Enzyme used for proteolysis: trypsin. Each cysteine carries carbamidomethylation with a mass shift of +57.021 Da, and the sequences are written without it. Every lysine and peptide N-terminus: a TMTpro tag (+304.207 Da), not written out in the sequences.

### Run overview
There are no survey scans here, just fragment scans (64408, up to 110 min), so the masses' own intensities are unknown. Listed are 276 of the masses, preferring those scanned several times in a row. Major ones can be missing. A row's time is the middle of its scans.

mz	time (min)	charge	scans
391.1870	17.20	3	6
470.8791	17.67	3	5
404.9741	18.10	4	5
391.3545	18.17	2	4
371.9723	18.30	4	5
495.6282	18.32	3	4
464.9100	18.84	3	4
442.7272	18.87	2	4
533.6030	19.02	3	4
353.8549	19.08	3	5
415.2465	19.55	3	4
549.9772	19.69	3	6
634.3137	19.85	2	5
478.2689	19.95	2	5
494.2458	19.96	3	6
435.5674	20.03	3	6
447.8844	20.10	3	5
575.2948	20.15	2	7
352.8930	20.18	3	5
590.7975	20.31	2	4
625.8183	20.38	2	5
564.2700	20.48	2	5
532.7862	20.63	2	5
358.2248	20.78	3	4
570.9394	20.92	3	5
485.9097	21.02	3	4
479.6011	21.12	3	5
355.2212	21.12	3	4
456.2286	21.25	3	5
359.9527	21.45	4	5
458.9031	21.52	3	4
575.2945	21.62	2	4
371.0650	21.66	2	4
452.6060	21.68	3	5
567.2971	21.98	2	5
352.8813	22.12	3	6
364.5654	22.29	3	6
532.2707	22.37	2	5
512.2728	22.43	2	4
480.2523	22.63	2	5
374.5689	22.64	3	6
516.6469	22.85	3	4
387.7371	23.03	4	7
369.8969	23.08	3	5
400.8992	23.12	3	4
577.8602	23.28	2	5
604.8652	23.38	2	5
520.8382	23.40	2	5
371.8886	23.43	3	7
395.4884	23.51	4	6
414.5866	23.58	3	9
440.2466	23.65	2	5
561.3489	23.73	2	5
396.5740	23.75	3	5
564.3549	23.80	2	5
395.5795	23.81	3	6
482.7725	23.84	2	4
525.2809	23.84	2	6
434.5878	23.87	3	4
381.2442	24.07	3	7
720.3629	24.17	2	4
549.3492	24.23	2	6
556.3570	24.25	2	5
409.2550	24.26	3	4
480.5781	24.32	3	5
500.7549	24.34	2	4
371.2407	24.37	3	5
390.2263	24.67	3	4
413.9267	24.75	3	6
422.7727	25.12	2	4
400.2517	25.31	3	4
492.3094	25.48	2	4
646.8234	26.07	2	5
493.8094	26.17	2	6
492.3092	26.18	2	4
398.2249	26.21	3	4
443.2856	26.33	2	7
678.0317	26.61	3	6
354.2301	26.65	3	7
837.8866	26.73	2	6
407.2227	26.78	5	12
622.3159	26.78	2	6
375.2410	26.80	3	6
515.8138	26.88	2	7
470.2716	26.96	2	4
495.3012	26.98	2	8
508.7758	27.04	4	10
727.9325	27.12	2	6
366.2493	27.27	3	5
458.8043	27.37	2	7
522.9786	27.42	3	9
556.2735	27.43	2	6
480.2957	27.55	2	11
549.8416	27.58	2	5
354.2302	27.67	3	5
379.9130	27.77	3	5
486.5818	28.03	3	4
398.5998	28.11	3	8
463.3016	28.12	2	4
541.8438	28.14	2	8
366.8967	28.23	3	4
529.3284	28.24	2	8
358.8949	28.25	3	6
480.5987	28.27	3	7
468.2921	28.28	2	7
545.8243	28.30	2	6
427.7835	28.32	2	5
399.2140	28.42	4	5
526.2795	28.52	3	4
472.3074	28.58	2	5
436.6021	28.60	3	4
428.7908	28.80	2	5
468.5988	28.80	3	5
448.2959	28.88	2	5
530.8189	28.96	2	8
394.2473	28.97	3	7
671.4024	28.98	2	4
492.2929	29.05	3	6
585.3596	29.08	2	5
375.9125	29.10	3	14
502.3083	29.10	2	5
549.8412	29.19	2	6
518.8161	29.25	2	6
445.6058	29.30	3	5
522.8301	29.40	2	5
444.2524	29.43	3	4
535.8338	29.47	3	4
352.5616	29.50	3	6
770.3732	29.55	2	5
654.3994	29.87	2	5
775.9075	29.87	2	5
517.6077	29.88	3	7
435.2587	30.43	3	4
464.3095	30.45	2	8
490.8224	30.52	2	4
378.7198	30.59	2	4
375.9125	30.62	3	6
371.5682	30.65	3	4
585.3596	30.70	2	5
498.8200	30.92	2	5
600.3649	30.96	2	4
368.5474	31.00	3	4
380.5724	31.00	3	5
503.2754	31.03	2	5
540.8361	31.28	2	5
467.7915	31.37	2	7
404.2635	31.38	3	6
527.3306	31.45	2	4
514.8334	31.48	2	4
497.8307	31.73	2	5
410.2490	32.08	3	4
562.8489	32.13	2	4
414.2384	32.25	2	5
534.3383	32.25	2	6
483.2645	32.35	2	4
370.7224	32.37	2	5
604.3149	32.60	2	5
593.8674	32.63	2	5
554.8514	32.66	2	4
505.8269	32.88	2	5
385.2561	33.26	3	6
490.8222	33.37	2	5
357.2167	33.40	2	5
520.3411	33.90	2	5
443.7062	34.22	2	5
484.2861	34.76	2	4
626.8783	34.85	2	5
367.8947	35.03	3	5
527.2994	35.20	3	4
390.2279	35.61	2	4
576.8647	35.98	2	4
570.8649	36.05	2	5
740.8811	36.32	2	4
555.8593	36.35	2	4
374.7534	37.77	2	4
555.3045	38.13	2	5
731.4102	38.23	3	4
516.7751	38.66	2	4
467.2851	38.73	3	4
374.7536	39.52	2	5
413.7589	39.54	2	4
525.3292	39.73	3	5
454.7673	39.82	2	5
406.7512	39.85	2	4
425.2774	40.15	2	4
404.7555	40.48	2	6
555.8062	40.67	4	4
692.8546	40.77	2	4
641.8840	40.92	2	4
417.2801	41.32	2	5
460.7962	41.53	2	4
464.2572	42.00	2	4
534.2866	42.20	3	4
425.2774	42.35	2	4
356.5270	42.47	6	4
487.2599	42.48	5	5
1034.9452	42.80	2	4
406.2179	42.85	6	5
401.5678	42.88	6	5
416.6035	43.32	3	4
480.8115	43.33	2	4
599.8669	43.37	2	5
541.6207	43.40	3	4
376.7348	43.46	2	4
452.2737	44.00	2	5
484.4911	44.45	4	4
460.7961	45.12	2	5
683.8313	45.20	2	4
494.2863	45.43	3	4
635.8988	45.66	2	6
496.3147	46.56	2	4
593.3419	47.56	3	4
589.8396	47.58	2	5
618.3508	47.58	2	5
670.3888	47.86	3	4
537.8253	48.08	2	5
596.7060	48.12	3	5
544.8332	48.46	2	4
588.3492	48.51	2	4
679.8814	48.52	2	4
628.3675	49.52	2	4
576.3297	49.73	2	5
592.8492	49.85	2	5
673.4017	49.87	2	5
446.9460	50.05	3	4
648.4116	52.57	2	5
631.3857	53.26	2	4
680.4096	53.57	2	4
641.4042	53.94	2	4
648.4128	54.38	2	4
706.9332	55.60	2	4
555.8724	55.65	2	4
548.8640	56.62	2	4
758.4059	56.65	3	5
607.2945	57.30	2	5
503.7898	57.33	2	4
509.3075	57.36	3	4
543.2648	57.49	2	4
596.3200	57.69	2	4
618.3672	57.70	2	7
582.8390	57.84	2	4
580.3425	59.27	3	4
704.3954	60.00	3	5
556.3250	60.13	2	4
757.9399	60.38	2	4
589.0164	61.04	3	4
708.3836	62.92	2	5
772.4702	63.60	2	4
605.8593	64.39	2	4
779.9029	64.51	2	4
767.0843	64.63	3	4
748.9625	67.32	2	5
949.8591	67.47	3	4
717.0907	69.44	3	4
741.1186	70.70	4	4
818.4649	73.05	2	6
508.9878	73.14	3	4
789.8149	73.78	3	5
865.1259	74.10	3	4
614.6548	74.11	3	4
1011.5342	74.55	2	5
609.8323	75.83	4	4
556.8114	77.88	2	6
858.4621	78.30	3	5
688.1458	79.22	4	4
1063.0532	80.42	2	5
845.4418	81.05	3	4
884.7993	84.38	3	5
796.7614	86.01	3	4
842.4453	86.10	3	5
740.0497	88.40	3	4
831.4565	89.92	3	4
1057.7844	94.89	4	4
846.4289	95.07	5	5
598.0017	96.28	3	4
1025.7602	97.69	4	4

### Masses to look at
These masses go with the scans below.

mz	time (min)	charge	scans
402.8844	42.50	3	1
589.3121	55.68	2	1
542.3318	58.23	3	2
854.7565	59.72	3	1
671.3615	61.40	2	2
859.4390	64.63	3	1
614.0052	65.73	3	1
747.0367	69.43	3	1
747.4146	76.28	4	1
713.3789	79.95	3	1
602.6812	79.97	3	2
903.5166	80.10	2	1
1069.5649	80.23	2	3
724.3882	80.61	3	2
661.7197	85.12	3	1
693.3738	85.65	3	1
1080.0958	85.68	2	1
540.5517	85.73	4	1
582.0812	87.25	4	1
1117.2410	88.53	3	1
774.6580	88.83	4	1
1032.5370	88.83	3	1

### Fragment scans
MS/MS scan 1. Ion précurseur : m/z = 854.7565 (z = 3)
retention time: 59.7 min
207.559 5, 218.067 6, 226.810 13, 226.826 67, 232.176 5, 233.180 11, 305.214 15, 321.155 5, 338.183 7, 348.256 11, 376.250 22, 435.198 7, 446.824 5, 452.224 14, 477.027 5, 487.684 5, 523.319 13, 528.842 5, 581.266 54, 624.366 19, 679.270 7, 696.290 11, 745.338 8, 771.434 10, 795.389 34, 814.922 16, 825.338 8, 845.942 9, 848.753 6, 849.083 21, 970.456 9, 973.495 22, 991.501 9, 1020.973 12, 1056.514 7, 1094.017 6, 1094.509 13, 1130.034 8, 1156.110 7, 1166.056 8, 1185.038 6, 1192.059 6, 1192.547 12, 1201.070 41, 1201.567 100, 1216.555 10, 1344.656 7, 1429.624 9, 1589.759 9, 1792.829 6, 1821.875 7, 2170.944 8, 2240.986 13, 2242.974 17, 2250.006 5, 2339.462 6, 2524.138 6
Assignments:
y2 +YR: 338.183
y3 +N: 452.224
y4 +E: 581.266
y5 +D: 696.290
y6 +E: 825.338
y8 +SK: 1344.656
y11 +SSA: 1589.759
y11(2+): 795.389
y16(2+): 1094.017
b1 +A: 376.250
b2 +F: 523.319
b3 +T: 624.366
b4 +F: 771.434
b6 +SD: 973.495
b13(2+): 991.501
y2-NH3: 321.155
y3-NH3: 435.198
y5-NH3: 679.270
a1: 348.256
prec-H2O(3+): 848.753
prec-NH3(3+): 849.083
whole tag: 305.214
y16(2+) iso1: 1094.509
Likeliest peptide: AFTFSDSSASKEDENYR
Posterior probability: 99%

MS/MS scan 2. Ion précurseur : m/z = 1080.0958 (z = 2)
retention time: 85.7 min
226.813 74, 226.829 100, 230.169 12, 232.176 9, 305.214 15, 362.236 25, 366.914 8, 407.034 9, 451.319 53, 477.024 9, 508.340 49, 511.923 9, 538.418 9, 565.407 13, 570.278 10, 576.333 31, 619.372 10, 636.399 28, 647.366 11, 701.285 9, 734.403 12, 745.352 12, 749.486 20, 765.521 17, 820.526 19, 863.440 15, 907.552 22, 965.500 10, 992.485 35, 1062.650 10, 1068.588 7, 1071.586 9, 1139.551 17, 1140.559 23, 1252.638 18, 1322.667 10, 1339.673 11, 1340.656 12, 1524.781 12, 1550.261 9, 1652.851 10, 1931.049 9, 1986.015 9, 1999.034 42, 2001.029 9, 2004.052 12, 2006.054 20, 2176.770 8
Assignments:
y1 +K: 451.319
y2 +G: 508.340
y3 +Q: 636.399
y4 +L: 749.486
y5 +A: 820.526
y6 +S: 907.552
b1 +G: 362.236
b3 +VD: 576.333
b4 +A: 647.366
b5 +S: 734.403
b6 +E: 863.440
b7 +E: 992.485
b8 +F: 1139.551
b9 +L: 1252.638
b10 +S: 1339.673
y3-NH3: 619.372
prec-NH3(2+): 1071.586
whole tag: 305.214
b8 iso1: 1140.559
Likeliest peptide: GVDASEEFLSALQGK
Posterior probability: 99%

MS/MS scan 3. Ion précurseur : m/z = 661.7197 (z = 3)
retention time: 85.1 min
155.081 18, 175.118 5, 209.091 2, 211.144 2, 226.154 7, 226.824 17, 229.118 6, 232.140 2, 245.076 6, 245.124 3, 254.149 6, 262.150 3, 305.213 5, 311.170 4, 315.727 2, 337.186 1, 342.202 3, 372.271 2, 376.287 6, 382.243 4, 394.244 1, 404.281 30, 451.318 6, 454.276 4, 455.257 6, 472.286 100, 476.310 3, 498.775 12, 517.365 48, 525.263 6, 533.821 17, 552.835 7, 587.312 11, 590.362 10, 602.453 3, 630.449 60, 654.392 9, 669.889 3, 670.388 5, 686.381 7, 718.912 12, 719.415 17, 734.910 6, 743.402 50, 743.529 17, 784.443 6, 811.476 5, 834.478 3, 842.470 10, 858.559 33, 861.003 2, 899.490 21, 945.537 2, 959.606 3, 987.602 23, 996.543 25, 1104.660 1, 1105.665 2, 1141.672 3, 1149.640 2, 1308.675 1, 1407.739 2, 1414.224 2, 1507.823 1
Assignments:
y1 +R: 175.118
y2 +S: 262.150
y4 +PI: 472.286
y5 +D: 587.312
y6 +V: 686.381
y7 +G: 743.402
y8 +V: 842.470
y9 +G: 899.490
y10 +P: 996.543
y10(2+): 498.775
b1 +V: 404.281
b2 +L: 517.365
b3 +L: 630.449
b4 +L: 743.529
b5 +D: 858.559
b6 +E: 987.602
b8 +PG: 1141.672
y2-NH3: 245.124
y4-H2O: 454.276
y4-NH3: 455.257
a1: 376.287
a3: 602.453
a6: 959.606
PG internal: 155.081
PI internal: 211.144
LD internal: 229.118
DE internal: 245.076
PGV internal: 254.149
PGVG internal: 311.170
LLD internal: 342.202
PGVGVD internal: 525.263
whole tag: 305.213
Likeliest peptide: VLLLDEPGVGVDPISR
Posterior probability: 99%

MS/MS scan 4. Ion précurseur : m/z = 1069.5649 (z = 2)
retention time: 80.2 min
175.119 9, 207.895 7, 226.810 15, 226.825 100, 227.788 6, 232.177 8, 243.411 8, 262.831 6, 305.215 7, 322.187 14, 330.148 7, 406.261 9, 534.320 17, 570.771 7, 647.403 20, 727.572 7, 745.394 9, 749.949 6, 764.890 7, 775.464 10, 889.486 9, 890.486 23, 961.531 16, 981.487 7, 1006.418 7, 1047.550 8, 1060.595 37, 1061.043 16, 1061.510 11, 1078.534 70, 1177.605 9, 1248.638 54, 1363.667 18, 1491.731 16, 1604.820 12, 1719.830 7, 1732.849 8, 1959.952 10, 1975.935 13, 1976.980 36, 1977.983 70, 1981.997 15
Assignments:
y1 +R: 175.119
y2 +F: 322.187
y8: 981.487
y9 +P: 1078.534
y10 +V: 1177.605
y11 +A: 1248.638
y12 +D: 1363.667
y13 +Q: 1491.731
y14 +L: 1604.820
y15 +Q: 1732.849
b1 +T: 406.261
b2 +Q: 534.320
b3 +L: 647.403
b4 +Q: 775.464
b5 +D: 890.486
b6 +A: 961.531
b7 +V: 1060.595
y9-NH3: 1061.510
prec-NH3(2+): 1061.043
PMT internal: 330.148
whole tag: 305.215
Likeliest peptide: TQLQDAVPMTLGQEFR
Posterior probability: 99%

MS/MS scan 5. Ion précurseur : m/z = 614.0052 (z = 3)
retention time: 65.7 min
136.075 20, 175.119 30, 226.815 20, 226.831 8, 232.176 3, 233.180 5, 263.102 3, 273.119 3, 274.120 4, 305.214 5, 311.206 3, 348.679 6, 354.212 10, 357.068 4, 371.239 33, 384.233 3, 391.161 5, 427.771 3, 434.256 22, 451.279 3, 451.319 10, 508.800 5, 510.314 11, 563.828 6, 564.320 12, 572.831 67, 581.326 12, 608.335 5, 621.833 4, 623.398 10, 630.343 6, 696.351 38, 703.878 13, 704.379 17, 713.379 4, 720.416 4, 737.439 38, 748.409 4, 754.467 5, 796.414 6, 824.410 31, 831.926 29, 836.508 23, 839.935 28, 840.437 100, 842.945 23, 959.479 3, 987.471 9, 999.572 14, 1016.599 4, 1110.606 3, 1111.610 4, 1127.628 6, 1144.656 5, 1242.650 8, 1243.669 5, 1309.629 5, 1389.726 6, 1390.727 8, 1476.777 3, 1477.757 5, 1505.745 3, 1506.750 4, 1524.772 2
Assignments:
y1 +R: 175.119
y3 +PV: 371.239
y6 +NLR: 754.467
y8 +YV: 1016.599
y8(2+): 508.800
y9 +Q: 1144.656
y9(2+): 572.831
y10(2+) +D: 630.343
y11(2+) +F: 703.878
b1 +E: 434.256
b2 +F: 581.326
b3 +D: 696.351
b4 +Q: 824.410
b5 +Y: 987.471
y3-NH3: 354.212
y4-NH3: 510.314
y5-NH3: 623.398
y6-NH3: 737.439
y7-NH3: 836.508
y8-NH3: 999.572
y9-NH3: 1127.628
y9-NH3(2+): 564.320
y10-NH3: 1242.650
y10-NH3(2+): 621.833
y11-NH3: 1389.726
a4: 796.414
a5: 959.479
prec-NH3(3+): 608.335
FD internal: 263.102
NLR internal: 384.233
FDQ internal: 391.161
imm Y: 136.075
whole tag: 305.214
y11(2+) iso1: 704.379
y11-NH3 iso1: 1390.727
Likeliest peptide: EFDQYVNLRPVR
Posterior probability: 99%

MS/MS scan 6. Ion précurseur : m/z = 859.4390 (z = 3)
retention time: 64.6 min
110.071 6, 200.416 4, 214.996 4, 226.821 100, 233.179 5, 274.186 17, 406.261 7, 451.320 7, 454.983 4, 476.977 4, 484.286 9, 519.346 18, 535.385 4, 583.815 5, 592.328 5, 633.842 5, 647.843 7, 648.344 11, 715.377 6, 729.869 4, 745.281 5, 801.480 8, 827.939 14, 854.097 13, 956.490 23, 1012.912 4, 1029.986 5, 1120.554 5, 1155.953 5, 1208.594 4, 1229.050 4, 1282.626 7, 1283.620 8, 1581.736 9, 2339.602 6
Assignments:
y2 +VR: 274.186
y8: 956.490
y10 +YY: 1282.626
y13 +GNQ: 1581.736
b1 +T: 406.261
b2 +I: 519.346
b5 +PGQ: 801.480
b9(2+): 583.815
b10(2+) +Q: 647.843
imm H: 110.071
b10(2+) iso1: 648.344
y10 iso1: 1283.620
Likeliest peptide: TIPGQGHGNQYYPGVQWDVR
Posterior probability: 90%

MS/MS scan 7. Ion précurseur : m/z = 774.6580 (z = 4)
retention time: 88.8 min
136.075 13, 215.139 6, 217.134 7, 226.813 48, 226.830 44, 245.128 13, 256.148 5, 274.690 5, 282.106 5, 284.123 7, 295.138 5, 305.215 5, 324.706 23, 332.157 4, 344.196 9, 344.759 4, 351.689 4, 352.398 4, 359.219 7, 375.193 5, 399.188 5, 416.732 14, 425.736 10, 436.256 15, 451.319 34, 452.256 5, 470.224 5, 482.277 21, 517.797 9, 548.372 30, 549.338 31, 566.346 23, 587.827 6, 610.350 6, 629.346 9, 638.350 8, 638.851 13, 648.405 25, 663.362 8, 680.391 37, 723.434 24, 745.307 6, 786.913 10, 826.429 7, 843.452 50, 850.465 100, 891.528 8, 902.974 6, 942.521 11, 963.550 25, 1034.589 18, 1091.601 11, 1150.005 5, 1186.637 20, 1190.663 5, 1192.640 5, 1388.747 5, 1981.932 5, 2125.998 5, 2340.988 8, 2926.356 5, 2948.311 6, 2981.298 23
Assignments:
y1 +K: 451.319
y2 +D: 566.346
y3 +N: 680.391
y4 +Y: 843.452
y5 +V: 942.521
y7 +PF: 1186.637
b1 +M: 436.256
b2 +I: 549.338
b3 +V: 648.405
b5 +SD: 850.465
b6 +I: 963.550
b7 +A: 1034.589
b8 +G: 1091.601
y3-NH3: 663.362
y4-NH3: 826.429
TI internal: 215.139
PF-CO internal: 217.134
PF internal: 245.128
SPF internal: 332.157
PFV internal: 344.196
VDSP internal: 399.188
imm Y: 136.075
whole tag: 305.215
Likeliest peptide: MIVSDIAGTTIDSVDSPFVYNDK
Posterior probability: 99%

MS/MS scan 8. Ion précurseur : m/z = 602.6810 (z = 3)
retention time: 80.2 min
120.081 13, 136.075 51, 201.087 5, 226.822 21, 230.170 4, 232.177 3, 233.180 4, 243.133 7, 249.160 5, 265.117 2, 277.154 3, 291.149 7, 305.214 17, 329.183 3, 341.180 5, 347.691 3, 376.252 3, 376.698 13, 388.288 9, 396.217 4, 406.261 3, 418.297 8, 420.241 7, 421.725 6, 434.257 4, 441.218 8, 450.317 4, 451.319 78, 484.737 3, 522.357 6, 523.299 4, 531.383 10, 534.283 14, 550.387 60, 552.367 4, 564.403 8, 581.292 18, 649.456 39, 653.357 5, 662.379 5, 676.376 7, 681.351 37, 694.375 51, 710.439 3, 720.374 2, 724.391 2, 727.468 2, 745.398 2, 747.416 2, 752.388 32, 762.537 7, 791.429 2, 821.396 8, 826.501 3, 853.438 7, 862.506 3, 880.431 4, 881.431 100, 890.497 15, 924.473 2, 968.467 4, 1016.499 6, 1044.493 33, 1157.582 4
Assignments:
y1 +K: 451.319
y2 +V: 550.387
y3 +V: 649.456
y4 +I: 762.537
b1 +D: 420.241
b3 +GG: 534.283
b4 +F: 681.351
b5 +A: 752.388
b6 +E: 881.431
b7 +Y: 1044.493
b8 +I: 1157.582
a4: 653.357
a5: 724.391
a6: 853.438
a7: 1016.499
AE internal: 201.087
YI-CO internal: 249.160
YI internal: 277.154
imm F: 120.081
imm Y: 136.075
whole tag: 305.214
Likeliest peptide: DGGFAEYIVVK
Posterior probability: 99%

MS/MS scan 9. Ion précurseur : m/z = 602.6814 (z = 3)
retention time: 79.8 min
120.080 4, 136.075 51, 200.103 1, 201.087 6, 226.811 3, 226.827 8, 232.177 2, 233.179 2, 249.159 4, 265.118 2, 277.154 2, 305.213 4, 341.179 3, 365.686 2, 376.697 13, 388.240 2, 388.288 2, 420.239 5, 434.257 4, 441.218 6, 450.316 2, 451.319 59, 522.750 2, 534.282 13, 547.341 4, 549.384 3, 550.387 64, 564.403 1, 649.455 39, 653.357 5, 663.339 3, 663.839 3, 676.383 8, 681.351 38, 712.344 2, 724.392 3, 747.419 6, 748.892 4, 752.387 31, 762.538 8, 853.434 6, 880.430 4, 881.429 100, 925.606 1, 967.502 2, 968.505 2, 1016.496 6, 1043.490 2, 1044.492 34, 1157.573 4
The same precursor as scan 8 and at about the same time. The peaks in common include that scan's b5, b6, b7, b8, y1, y2, y3 and y4.
Assignments:
y1 +K: 451.319
y2 +V: 550.387
y3 +V: 649.455
y4 +I: 762.538
y5 +Y: 925.606
b1 +D: 420.239
b3 +GG: 534.282
b4 +F: 681.351
b5 +A: 752.387
b6 +E: 881.429
b7 +Y: 1044.492
b8 +I: 1157.573
b4-H2O: 663.339
a4: 653.357
a5: 724.392
a6: 853.434
a7: 1016.496
AE internal: 201.087
YI-CO internal: 249.159
YI internal: 277.154
imm F: 120.080
imm Y: 136.075
whole tag: 305.213
Likeliest peptide: DGGFAEYIVVK
Posterior probability: 99%
Apparently also in the isolation window: ELEAYGIAQIFHPEDGRR/4 at m/z 602.07, with y3 388.240, b2 547.341, b3 676.383, b4 747.419, b6 967.502

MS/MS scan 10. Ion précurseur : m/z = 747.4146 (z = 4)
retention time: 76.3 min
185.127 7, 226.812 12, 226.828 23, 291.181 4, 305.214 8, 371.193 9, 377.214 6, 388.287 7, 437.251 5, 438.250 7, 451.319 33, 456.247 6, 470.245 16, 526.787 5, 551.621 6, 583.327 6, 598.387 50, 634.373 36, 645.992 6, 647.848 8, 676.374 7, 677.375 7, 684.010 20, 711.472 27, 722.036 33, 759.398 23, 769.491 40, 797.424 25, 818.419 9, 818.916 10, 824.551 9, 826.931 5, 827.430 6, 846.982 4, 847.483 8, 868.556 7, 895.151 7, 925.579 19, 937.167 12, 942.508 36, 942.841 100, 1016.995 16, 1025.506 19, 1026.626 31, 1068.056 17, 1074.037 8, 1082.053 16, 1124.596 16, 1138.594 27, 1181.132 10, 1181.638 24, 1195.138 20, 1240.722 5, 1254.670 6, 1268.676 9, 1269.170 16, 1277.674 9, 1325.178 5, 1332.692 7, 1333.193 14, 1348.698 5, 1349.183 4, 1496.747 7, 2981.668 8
Assignments:
y1 +K: 451.319
y2 +F: 598.387
y3 +L: 711.472
y4 +L: 824.551
y12(2+): 846.982
b3(2+) +RYE: 377.214
b5(2+) +GE: 470.245
b6(2+) +I: 526.787
b7(2+) +I: 583.327
b8(2+) +Q(deam): 647.848
b10 +SD: 1496.747
b11(2+) +R: 826.931
b11(3+): 551.621
b14(3+) +PGE: 645.992
b15(2+) +N: 1025.506
b15(3+): 684.010
b16(2+) +I: 1082.053
b17(2+) +L: 1138.594
b17(3+): 759.398
b18(2+) +L: 1195.138
b19(2+) +F: 1268.676
y2-NH3(2+): 291.181
y19-H2O(2+): 1254.670
b8-NH3: 1277.674
b11-NH3(2+): 818.419
b15-NH3(2+): 1016.995
whole tag: 305.214
b11-NH3(2+) iso1: 818.916
b11(2+) iso1: 827.430
y12(2+) iso1: 847.483
b19(2+) iso1: 1269.170
Likeliest peptide: RYEGEIIQ(deam)SDRPGENILLFK
Posterior probability: 99%

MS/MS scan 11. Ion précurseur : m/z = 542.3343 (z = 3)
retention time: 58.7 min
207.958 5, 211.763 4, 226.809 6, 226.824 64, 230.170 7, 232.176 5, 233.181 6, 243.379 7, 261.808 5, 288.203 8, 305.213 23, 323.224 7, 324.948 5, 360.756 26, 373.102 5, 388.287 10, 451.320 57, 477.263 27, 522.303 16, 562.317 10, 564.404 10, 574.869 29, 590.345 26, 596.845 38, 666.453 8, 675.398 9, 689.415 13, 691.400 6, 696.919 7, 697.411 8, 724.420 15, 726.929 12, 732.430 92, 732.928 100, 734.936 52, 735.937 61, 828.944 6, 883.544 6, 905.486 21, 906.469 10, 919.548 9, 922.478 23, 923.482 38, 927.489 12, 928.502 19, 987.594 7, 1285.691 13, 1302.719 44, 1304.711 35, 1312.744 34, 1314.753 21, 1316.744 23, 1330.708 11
Assignments:
y1 +K: 451.320
y3(2+) +IR: 360.756
y7(2+): 574.869
b2 +GD: 477.263
b3 +L: 590.345
b4 +V: 689.415
b6 +SE: 905.486
y5-NH3: 919.548
whole tag: 305.213
Likeliest peptide: GDLVSEIRK
Posterior probability: 65%

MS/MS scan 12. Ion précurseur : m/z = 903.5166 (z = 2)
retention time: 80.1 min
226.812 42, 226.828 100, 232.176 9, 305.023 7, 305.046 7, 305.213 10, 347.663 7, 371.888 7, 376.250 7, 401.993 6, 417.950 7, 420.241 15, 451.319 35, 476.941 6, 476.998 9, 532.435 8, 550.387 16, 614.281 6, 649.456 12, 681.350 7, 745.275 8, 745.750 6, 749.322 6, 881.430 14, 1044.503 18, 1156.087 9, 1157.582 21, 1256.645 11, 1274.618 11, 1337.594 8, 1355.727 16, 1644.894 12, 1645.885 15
The same neutral mass as scan 8, at another charge and at about the same time. Shared peaks include that scan's b1, b4, b6, b7, b8, y1, y2 and y3.
Assignments:
y1 +K: 451.319
y2 +V: 550.387
y3 +V: 649.456
b1 +D: 420.241
b4 +GGF: 681.350
b6 +AE: 881.430
b7 +Y: 1044.503
b8 +I: 1157.582
b9 +V: 1256.645
whole tag: 305.213
Likeliest peptide: DGGFAEYIVVK
Posterior probability: 99%

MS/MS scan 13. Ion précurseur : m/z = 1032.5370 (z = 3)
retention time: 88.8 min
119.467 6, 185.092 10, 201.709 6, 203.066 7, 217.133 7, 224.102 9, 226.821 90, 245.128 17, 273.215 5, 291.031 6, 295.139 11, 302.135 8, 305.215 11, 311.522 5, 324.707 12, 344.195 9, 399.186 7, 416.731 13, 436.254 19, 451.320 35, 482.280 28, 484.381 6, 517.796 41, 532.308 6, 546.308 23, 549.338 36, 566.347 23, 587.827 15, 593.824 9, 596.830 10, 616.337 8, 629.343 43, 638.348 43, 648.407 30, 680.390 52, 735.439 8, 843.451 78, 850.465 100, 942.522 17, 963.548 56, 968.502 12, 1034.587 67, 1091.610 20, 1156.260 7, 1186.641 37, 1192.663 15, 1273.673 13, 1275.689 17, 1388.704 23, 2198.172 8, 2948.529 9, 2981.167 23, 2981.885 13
Same neutral mass as scan 7, in a different charge state and at about the same time. Shared peaks include scan 7's b7, b8, y1, y2, y3, y4, y5 and y7.
Assignments:
y1 +K: 451.320
y2 +D: 566.347
y3 +N: 680.390
y4 +Y: 843.451
y5 +V: 942.522
y7 +PF: 1186.641
y7(2+): 593.824
y8 +S: 1273.673
y9 +D: 1388.704
b1 +M: 436.254
b2 +I: 549.338
b3 +V: 648.407
b4 +S: 735.439
b5 +D: 850.465
b6 +I: 963.548
b7 +A: 1034.587
b8 +G: 1091.610
b9 +T: 1192.663
b10-H2O: 1275.689
SP internal: 185.092
SD internal: 203.066
PF-CO internal: 217.133
PF internal: 245.128
VSD internal: 302.135
PFV internal: 344.195
VDSP internal: 399.186
whole tag: 305.215
Likeliest peptide: MIVSDIAGTTIDSVDSPFVYNDK
Posterior probability: 99%

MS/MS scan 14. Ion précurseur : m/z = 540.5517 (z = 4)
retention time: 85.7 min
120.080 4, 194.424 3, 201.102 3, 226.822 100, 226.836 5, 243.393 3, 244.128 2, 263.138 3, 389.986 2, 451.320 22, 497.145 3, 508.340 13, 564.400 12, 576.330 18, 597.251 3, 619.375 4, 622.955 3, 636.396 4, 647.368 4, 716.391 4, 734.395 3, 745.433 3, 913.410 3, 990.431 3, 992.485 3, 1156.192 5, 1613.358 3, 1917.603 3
The same neutral mass as scan 2, in a different charge state and at about the same time. The peaks in common include that scan's b3, b4, b5, b7, y1, y2 and y3.
Assignments:
y1 +K: 451.320
y2 +G: 508.340
y3 +Q: 636.396
b3 +GVD: 576.330
b4 +A: 647.368
b5 +S: 734.395
b7 +EE: 992.485
y3-NH3: 619.375
b5-H2O: 716.391
imm F: 120.080
Likeliest peptide: GVDASEEFLSALQGK
Posterior probability: 99%

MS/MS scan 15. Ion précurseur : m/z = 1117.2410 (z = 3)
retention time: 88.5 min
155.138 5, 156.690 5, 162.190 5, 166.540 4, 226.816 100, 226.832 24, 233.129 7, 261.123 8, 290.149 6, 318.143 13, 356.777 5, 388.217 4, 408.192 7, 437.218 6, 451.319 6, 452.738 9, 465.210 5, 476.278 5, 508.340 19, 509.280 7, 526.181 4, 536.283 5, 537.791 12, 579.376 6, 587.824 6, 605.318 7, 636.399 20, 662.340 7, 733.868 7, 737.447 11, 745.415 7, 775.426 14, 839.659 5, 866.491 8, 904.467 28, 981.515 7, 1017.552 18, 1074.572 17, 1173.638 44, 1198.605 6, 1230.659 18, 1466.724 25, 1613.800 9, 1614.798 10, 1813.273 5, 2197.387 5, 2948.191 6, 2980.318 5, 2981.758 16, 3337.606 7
Assignments:
y1 +K: 451.319
y2 +G: 508.340
y3 +A: 579.376
y4 +G: 636.399
y5 +T: 737.447
y6 +E: 866.491
y7 +D: 981.515
y12: 1466.724
y12(2+): 733.868
y13 +F: 1613.800
b2 +GN: 476.278
b3 +E: 605.318
b4 +G: 662.340
b5 +L: 775.426
b6 +E: 904.467
b7 +L: 1017.552
b8 +G: 1074.572
b9 +V: 1173.638
b10 +G: 1230.659
PY-CO internal: 233.129
PY internal: 261.123
GPY internal: 318.143
PYF internal: 408.192
GPYF internal: 465.210
y13 iso1: 1614.798
Likeliest peptide: GNEGLELGVGPYFVFPTASEDETGAGK
Posterior probability: 99%

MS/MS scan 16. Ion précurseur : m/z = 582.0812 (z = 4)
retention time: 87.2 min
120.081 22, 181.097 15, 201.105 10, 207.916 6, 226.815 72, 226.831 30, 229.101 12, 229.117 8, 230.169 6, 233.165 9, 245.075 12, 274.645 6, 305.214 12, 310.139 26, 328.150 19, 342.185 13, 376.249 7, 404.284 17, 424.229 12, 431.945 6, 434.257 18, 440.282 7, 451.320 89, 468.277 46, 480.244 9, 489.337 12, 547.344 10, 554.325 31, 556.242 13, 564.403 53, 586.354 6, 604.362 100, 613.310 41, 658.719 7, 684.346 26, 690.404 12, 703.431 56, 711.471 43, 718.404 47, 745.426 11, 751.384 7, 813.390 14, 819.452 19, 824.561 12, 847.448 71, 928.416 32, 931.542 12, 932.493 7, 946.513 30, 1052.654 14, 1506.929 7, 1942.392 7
Assignments:
y1 +K: 451.320
y2 +L: 564.403
y3 +F: 711.471
y4 +I: 824.561
y6 +PM: 1052.654
y9(2+) +PTE: 690.404
b1 +E: 434.257
b2 +L: 547.344
b3 +G: 604.362
b4 +N: 718.404
b5 +E: 847.448
b6 +V: 946.513
b3-H2O: 586.354
a5: 819.452
PM-CO internal: 201.105
PM internal: 229.101
EV internal: 229.117
PTE-H2O internal: 310.139
PTE internal: 328.150
PMI internal: 342.185
PTEPM internal: 556.242
imm F: 120.081
whole tag: 305.214
Likeliest peptide: ELGNEVPTEPMIFLK
Posterior probability: 99%

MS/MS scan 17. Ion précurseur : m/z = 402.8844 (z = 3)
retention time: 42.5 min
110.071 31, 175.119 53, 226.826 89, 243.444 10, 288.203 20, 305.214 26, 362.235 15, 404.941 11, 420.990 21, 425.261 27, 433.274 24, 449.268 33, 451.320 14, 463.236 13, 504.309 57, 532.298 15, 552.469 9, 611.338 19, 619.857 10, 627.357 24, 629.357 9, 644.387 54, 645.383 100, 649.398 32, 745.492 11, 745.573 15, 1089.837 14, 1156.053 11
Assignments:
y1 +R: 175.119
y2 +I: 288.203
y3 +H: 425.261
y4 +W: 611.338
b1 +G: 362.235
b2 +S: 449.268
imm H: 110.071
whole tag: 305.214
Likeliest peptide: GSM(ox)WHIR
Posterior probability: 99%

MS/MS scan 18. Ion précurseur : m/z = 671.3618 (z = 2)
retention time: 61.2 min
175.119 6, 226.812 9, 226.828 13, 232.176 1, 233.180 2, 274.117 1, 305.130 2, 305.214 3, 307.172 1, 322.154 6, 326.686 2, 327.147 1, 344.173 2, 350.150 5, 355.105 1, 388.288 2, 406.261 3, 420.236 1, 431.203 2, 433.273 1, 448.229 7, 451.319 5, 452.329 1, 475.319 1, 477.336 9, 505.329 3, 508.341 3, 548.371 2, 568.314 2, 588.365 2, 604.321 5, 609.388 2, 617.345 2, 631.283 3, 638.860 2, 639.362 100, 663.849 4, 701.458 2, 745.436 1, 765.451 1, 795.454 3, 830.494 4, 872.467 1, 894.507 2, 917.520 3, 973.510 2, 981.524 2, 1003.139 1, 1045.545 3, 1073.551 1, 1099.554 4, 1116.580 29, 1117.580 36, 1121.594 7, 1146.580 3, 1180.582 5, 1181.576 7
Assignments:
y1 +R: 175.119
y3 +SW: 448.229
b1 +T: 406.261
b2 +V: 505.329
b4 +M(ox)L: 765.451
b6 +ES: 981.524
y2-NH3: 344.173
y3-NH3: 431.203
y7-CH4SO: 872.467
b3-CH4SO: 588.365
b5-CH4SO: 830.494
b6-CH4SO: 917.520
a2: 477.336
prec-CH4SO(2+): 639.362
whole tag: 305.214
Likeliest peptide: TVM(ox)LESWR
Posterior probability: 90%

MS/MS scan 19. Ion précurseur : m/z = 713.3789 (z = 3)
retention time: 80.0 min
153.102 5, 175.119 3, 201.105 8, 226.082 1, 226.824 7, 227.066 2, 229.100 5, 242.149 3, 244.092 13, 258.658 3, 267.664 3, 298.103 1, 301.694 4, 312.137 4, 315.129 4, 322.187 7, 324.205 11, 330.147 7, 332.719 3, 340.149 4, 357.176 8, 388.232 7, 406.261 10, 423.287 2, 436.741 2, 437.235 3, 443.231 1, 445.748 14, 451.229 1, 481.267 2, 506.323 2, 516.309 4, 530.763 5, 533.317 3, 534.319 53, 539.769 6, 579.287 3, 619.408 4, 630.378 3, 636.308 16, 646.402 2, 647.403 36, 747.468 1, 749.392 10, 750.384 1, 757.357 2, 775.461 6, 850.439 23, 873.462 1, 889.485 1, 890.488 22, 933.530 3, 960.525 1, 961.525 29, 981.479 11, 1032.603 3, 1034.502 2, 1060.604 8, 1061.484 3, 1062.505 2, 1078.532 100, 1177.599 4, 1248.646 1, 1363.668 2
Same neutral mass as scan 4, in a different charge state and at about the same time. The peaks in common include scan 4's b6, y1, y2, y8, y9, y10, y11 and y12.
Assignments:
y1 +R: 175.119
y2 +F: 322.187
y3 +E: 451.229
y4 +Q: 579.287
y5 +G: 636.308
y6 +L: 749.392
y7 +T: 850.439
y8 +M: 981.479
y9 +P: 1078.532
y9(2+): 539.769
y10 +V: 1177.599
y11 +A: 1248.646
y12 +D: 1363.668
b1 +T: 406.261
b2 +Q: 534.319
b3 +L: 647.403
b4 +Q: 775.461
b5 +D: 890.488
b6 +A: 961.525
y9-H2O(2+): 530.763
b2-H2O: 516.309
b3-NH3: 630.378
b5-NH3: 873.462
a2: 506.323
a3: 619.408
a4: 747.468
a6: 933.530
PM-CO internal: 201.105
PM internal: 229.100
QL internal: 242.149
QD internal: 244.092
PMT-H2O internal: 312.137
QDA internal: 315.129
PMT internal: 330.147
LQD internal: 357.176
PMTL internal: 443.231
Likeliest peptide: TQLQDAVPMTLGQEFR
Posterior probability: 99%

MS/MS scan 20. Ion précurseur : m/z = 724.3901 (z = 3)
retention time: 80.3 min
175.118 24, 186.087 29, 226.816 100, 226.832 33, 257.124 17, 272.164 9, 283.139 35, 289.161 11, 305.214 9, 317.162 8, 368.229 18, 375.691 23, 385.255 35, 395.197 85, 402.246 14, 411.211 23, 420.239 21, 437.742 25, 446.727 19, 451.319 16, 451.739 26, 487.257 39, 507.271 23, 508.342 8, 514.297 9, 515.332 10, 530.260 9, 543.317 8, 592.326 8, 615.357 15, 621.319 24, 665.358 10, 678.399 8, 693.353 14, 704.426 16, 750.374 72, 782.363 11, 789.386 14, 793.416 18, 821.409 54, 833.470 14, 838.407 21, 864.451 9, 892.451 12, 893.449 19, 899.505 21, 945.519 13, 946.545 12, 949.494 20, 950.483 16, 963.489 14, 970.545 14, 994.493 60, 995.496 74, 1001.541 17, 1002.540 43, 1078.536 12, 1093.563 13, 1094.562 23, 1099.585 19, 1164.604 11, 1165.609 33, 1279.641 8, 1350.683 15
Assignments:
y1 +R: 175.118
y6: 615.357
y9 +GNL: 899.505
y10 +A: 970.545
y11 +E: 1099.585
b2 +HT: 543.317
b2(2+): 272.164
b4 +MD: 789.386
b4(2+): 395.197
b5(2+) +I: 451.739
b6(2+) +A: 487.257
whole tag: 305.214
Likeliest peptide: HTMDIAVEAGNLAQAIGR
Posterior probability: 99%

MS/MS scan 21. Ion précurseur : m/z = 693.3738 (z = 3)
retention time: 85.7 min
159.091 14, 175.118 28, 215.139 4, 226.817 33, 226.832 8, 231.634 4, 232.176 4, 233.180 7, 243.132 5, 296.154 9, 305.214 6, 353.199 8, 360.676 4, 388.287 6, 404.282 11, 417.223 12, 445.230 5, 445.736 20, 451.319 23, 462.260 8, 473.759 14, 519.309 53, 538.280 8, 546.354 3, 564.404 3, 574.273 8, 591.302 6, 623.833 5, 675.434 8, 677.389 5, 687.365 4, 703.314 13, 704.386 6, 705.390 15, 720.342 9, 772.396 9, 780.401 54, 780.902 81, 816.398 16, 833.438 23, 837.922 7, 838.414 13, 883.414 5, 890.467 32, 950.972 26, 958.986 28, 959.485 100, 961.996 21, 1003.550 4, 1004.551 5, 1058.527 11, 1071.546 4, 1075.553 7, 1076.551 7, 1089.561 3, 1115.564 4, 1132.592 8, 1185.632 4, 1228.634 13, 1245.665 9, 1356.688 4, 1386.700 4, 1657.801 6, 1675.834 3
Assignments:
y1 +R: 175.118
y3 +MR: 462.260
y3(2+): 231.634
y4 +E: 591.302
y4(2+): 296.154
y5 +E: 720.342
y5(2+): 360.676
y7(2+) +II: 473.759
y8 +E: 1075.553
y8(2+): 538.280
y11(2+) +QGL: 687.365
y12(2+) +W: 780.401
y13(2+) +D: 837.922
b1 +V: 404.282
b2 +D: 519.309
b3 +W: 705.390
b4 +Q: 833.438
b5 +G: 890.467
b6 +L: 1003.550
b7 +E: 1132.592
y3-NH3: 445.230
y4-NH3: 574.273
y5-NH3: 703.314
y6-NH3: 816.398
y8-NH3: 1058.527
y11-NH3: 1356.688
y13-NH3: 1657.801
b7-NH3: 1115.564
a3: 677.389
LE-CO internal: 215.139
LE internal: 243.132
imm W: 159.091
whole tag: 305.214
y12(2+) iso1: 780.902
b6 iso1: 1004.551
y8 iso1: 1076.551
Likeliest peptide: VDWQGLEIIEEMRR
Posterior probability: 99%

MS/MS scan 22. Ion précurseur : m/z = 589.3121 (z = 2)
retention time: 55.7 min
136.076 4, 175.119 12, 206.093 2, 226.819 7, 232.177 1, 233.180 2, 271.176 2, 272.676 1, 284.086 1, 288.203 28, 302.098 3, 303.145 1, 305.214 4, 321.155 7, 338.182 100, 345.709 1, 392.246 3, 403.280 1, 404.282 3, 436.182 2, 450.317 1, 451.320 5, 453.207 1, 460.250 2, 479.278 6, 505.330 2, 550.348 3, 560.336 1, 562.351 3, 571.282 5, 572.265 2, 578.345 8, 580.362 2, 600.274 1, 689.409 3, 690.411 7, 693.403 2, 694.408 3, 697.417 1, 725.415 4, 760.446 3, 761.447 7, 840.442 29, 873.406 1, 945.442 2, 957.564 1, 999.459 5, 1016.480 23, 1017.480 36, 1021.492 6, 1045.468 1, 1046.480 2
Assignments:
y1 +R: 175.119
y2 +Y: 338.182
y3 +D: 453.207
y4 +F: 600.274
b1 +S: 392.246
b2 +S: 479.278
b3 +V: 578.345
b4 +F: 725.415
b5 +D: 840.442
y2-NH3: 321.155
y3-NH3: 436.182
b3-H2O: 560.336
a3: 550.348
a4: 697.417
imm Y: 136.076
whole tag: 305.214
Likeliest peptide: SSVFDYR
Posterior probability: 99%
Apparently also in the isolation window: VTGQALTVNEK/3 at m/z 590.02, with y1 451.320, b2 505.330, b3 562.351, y2 580.362, b4 690.411, y3 694.408, b5 761.447

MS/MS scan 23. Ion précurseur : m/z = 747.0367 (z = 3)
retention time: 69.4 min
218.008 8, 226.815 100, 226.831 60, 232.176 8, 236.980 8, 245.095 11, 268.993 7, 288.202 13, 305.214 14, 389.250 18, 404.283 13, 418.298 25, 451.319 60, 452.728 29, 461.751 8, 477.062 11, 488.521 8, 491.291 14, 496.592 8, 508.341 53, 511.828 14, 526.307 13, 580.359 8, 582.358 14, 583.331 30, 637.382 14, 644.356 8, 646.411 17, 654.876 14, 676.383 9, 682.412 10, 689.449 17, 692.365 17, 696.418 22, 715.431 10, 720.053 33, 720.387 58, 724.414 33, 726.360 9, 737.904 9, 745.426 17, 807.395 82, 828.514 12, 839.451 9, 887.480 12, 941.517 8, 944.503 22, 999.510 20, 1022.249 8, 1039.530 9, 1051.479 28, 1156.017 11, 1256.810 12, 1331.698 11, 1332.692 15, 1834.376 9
Assignments:
y1 +K: 451.319
y2 +G: 508.341
y3 +E: 637.382
y4 +S: 724.414
y5 +Y: 887.480
y6 +G: 944.503
b1 +W: 491.291
b3 +SN: 692.365
b4 +D: 807.395
b6 +PM(ox): 1051.479
whole tag: 305.214
Likeliest peptide: WSNDPM(ox)IMGYSEGK
Posterior probability: 95%

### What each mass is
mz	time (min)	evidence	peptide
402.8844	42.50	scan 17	GSM(ox)WHIR
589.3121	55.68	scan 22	SSVFDYR
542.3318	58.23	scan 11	GDLVSEIRK (uncertain)
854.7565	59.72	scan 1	AFTFSDSSASKEDENYR
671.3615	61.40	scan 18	TVM(ox)LESWR
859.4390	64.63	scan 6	TIPGQGHGNQYYPGVQWDVR
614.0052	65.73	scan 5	EFDQYVNLRPVR
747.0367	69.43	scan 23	WSNDPM(ox)IMGYSEGK
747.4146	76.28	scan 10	RYEGEIIQ(deam)SDRPGENILLFK
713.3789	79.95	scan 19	TQLQDAVPMTLGQEFR
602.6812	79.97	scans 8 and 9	DGGFAEYIVVK
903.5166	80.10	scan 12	DGGFAEYIVVK
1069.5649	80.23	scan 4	TQLQDAVPMTLGQEFR
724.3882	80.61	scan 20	HTMDIAVEAGNLAQAIGR
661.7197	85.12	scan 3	VLLLDEPGVGVDPISR
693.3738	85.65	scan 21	VDWQGLEIIEEMRR
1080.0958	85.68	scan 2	GVDASEEFLSALQGK
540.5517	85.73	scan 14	GVDASEEFLSALQGK
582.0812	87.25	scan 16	ELGNEVPTEPMIFLK
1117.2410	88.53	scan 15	GNEGLELGVGPYFVFPTASEDETGAGK
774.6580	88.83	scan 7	MIVSDIAGTTIDSVDSPFVYNDK
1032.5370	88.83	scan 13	MIVSDIAGTTIDSVDSPFVYNDK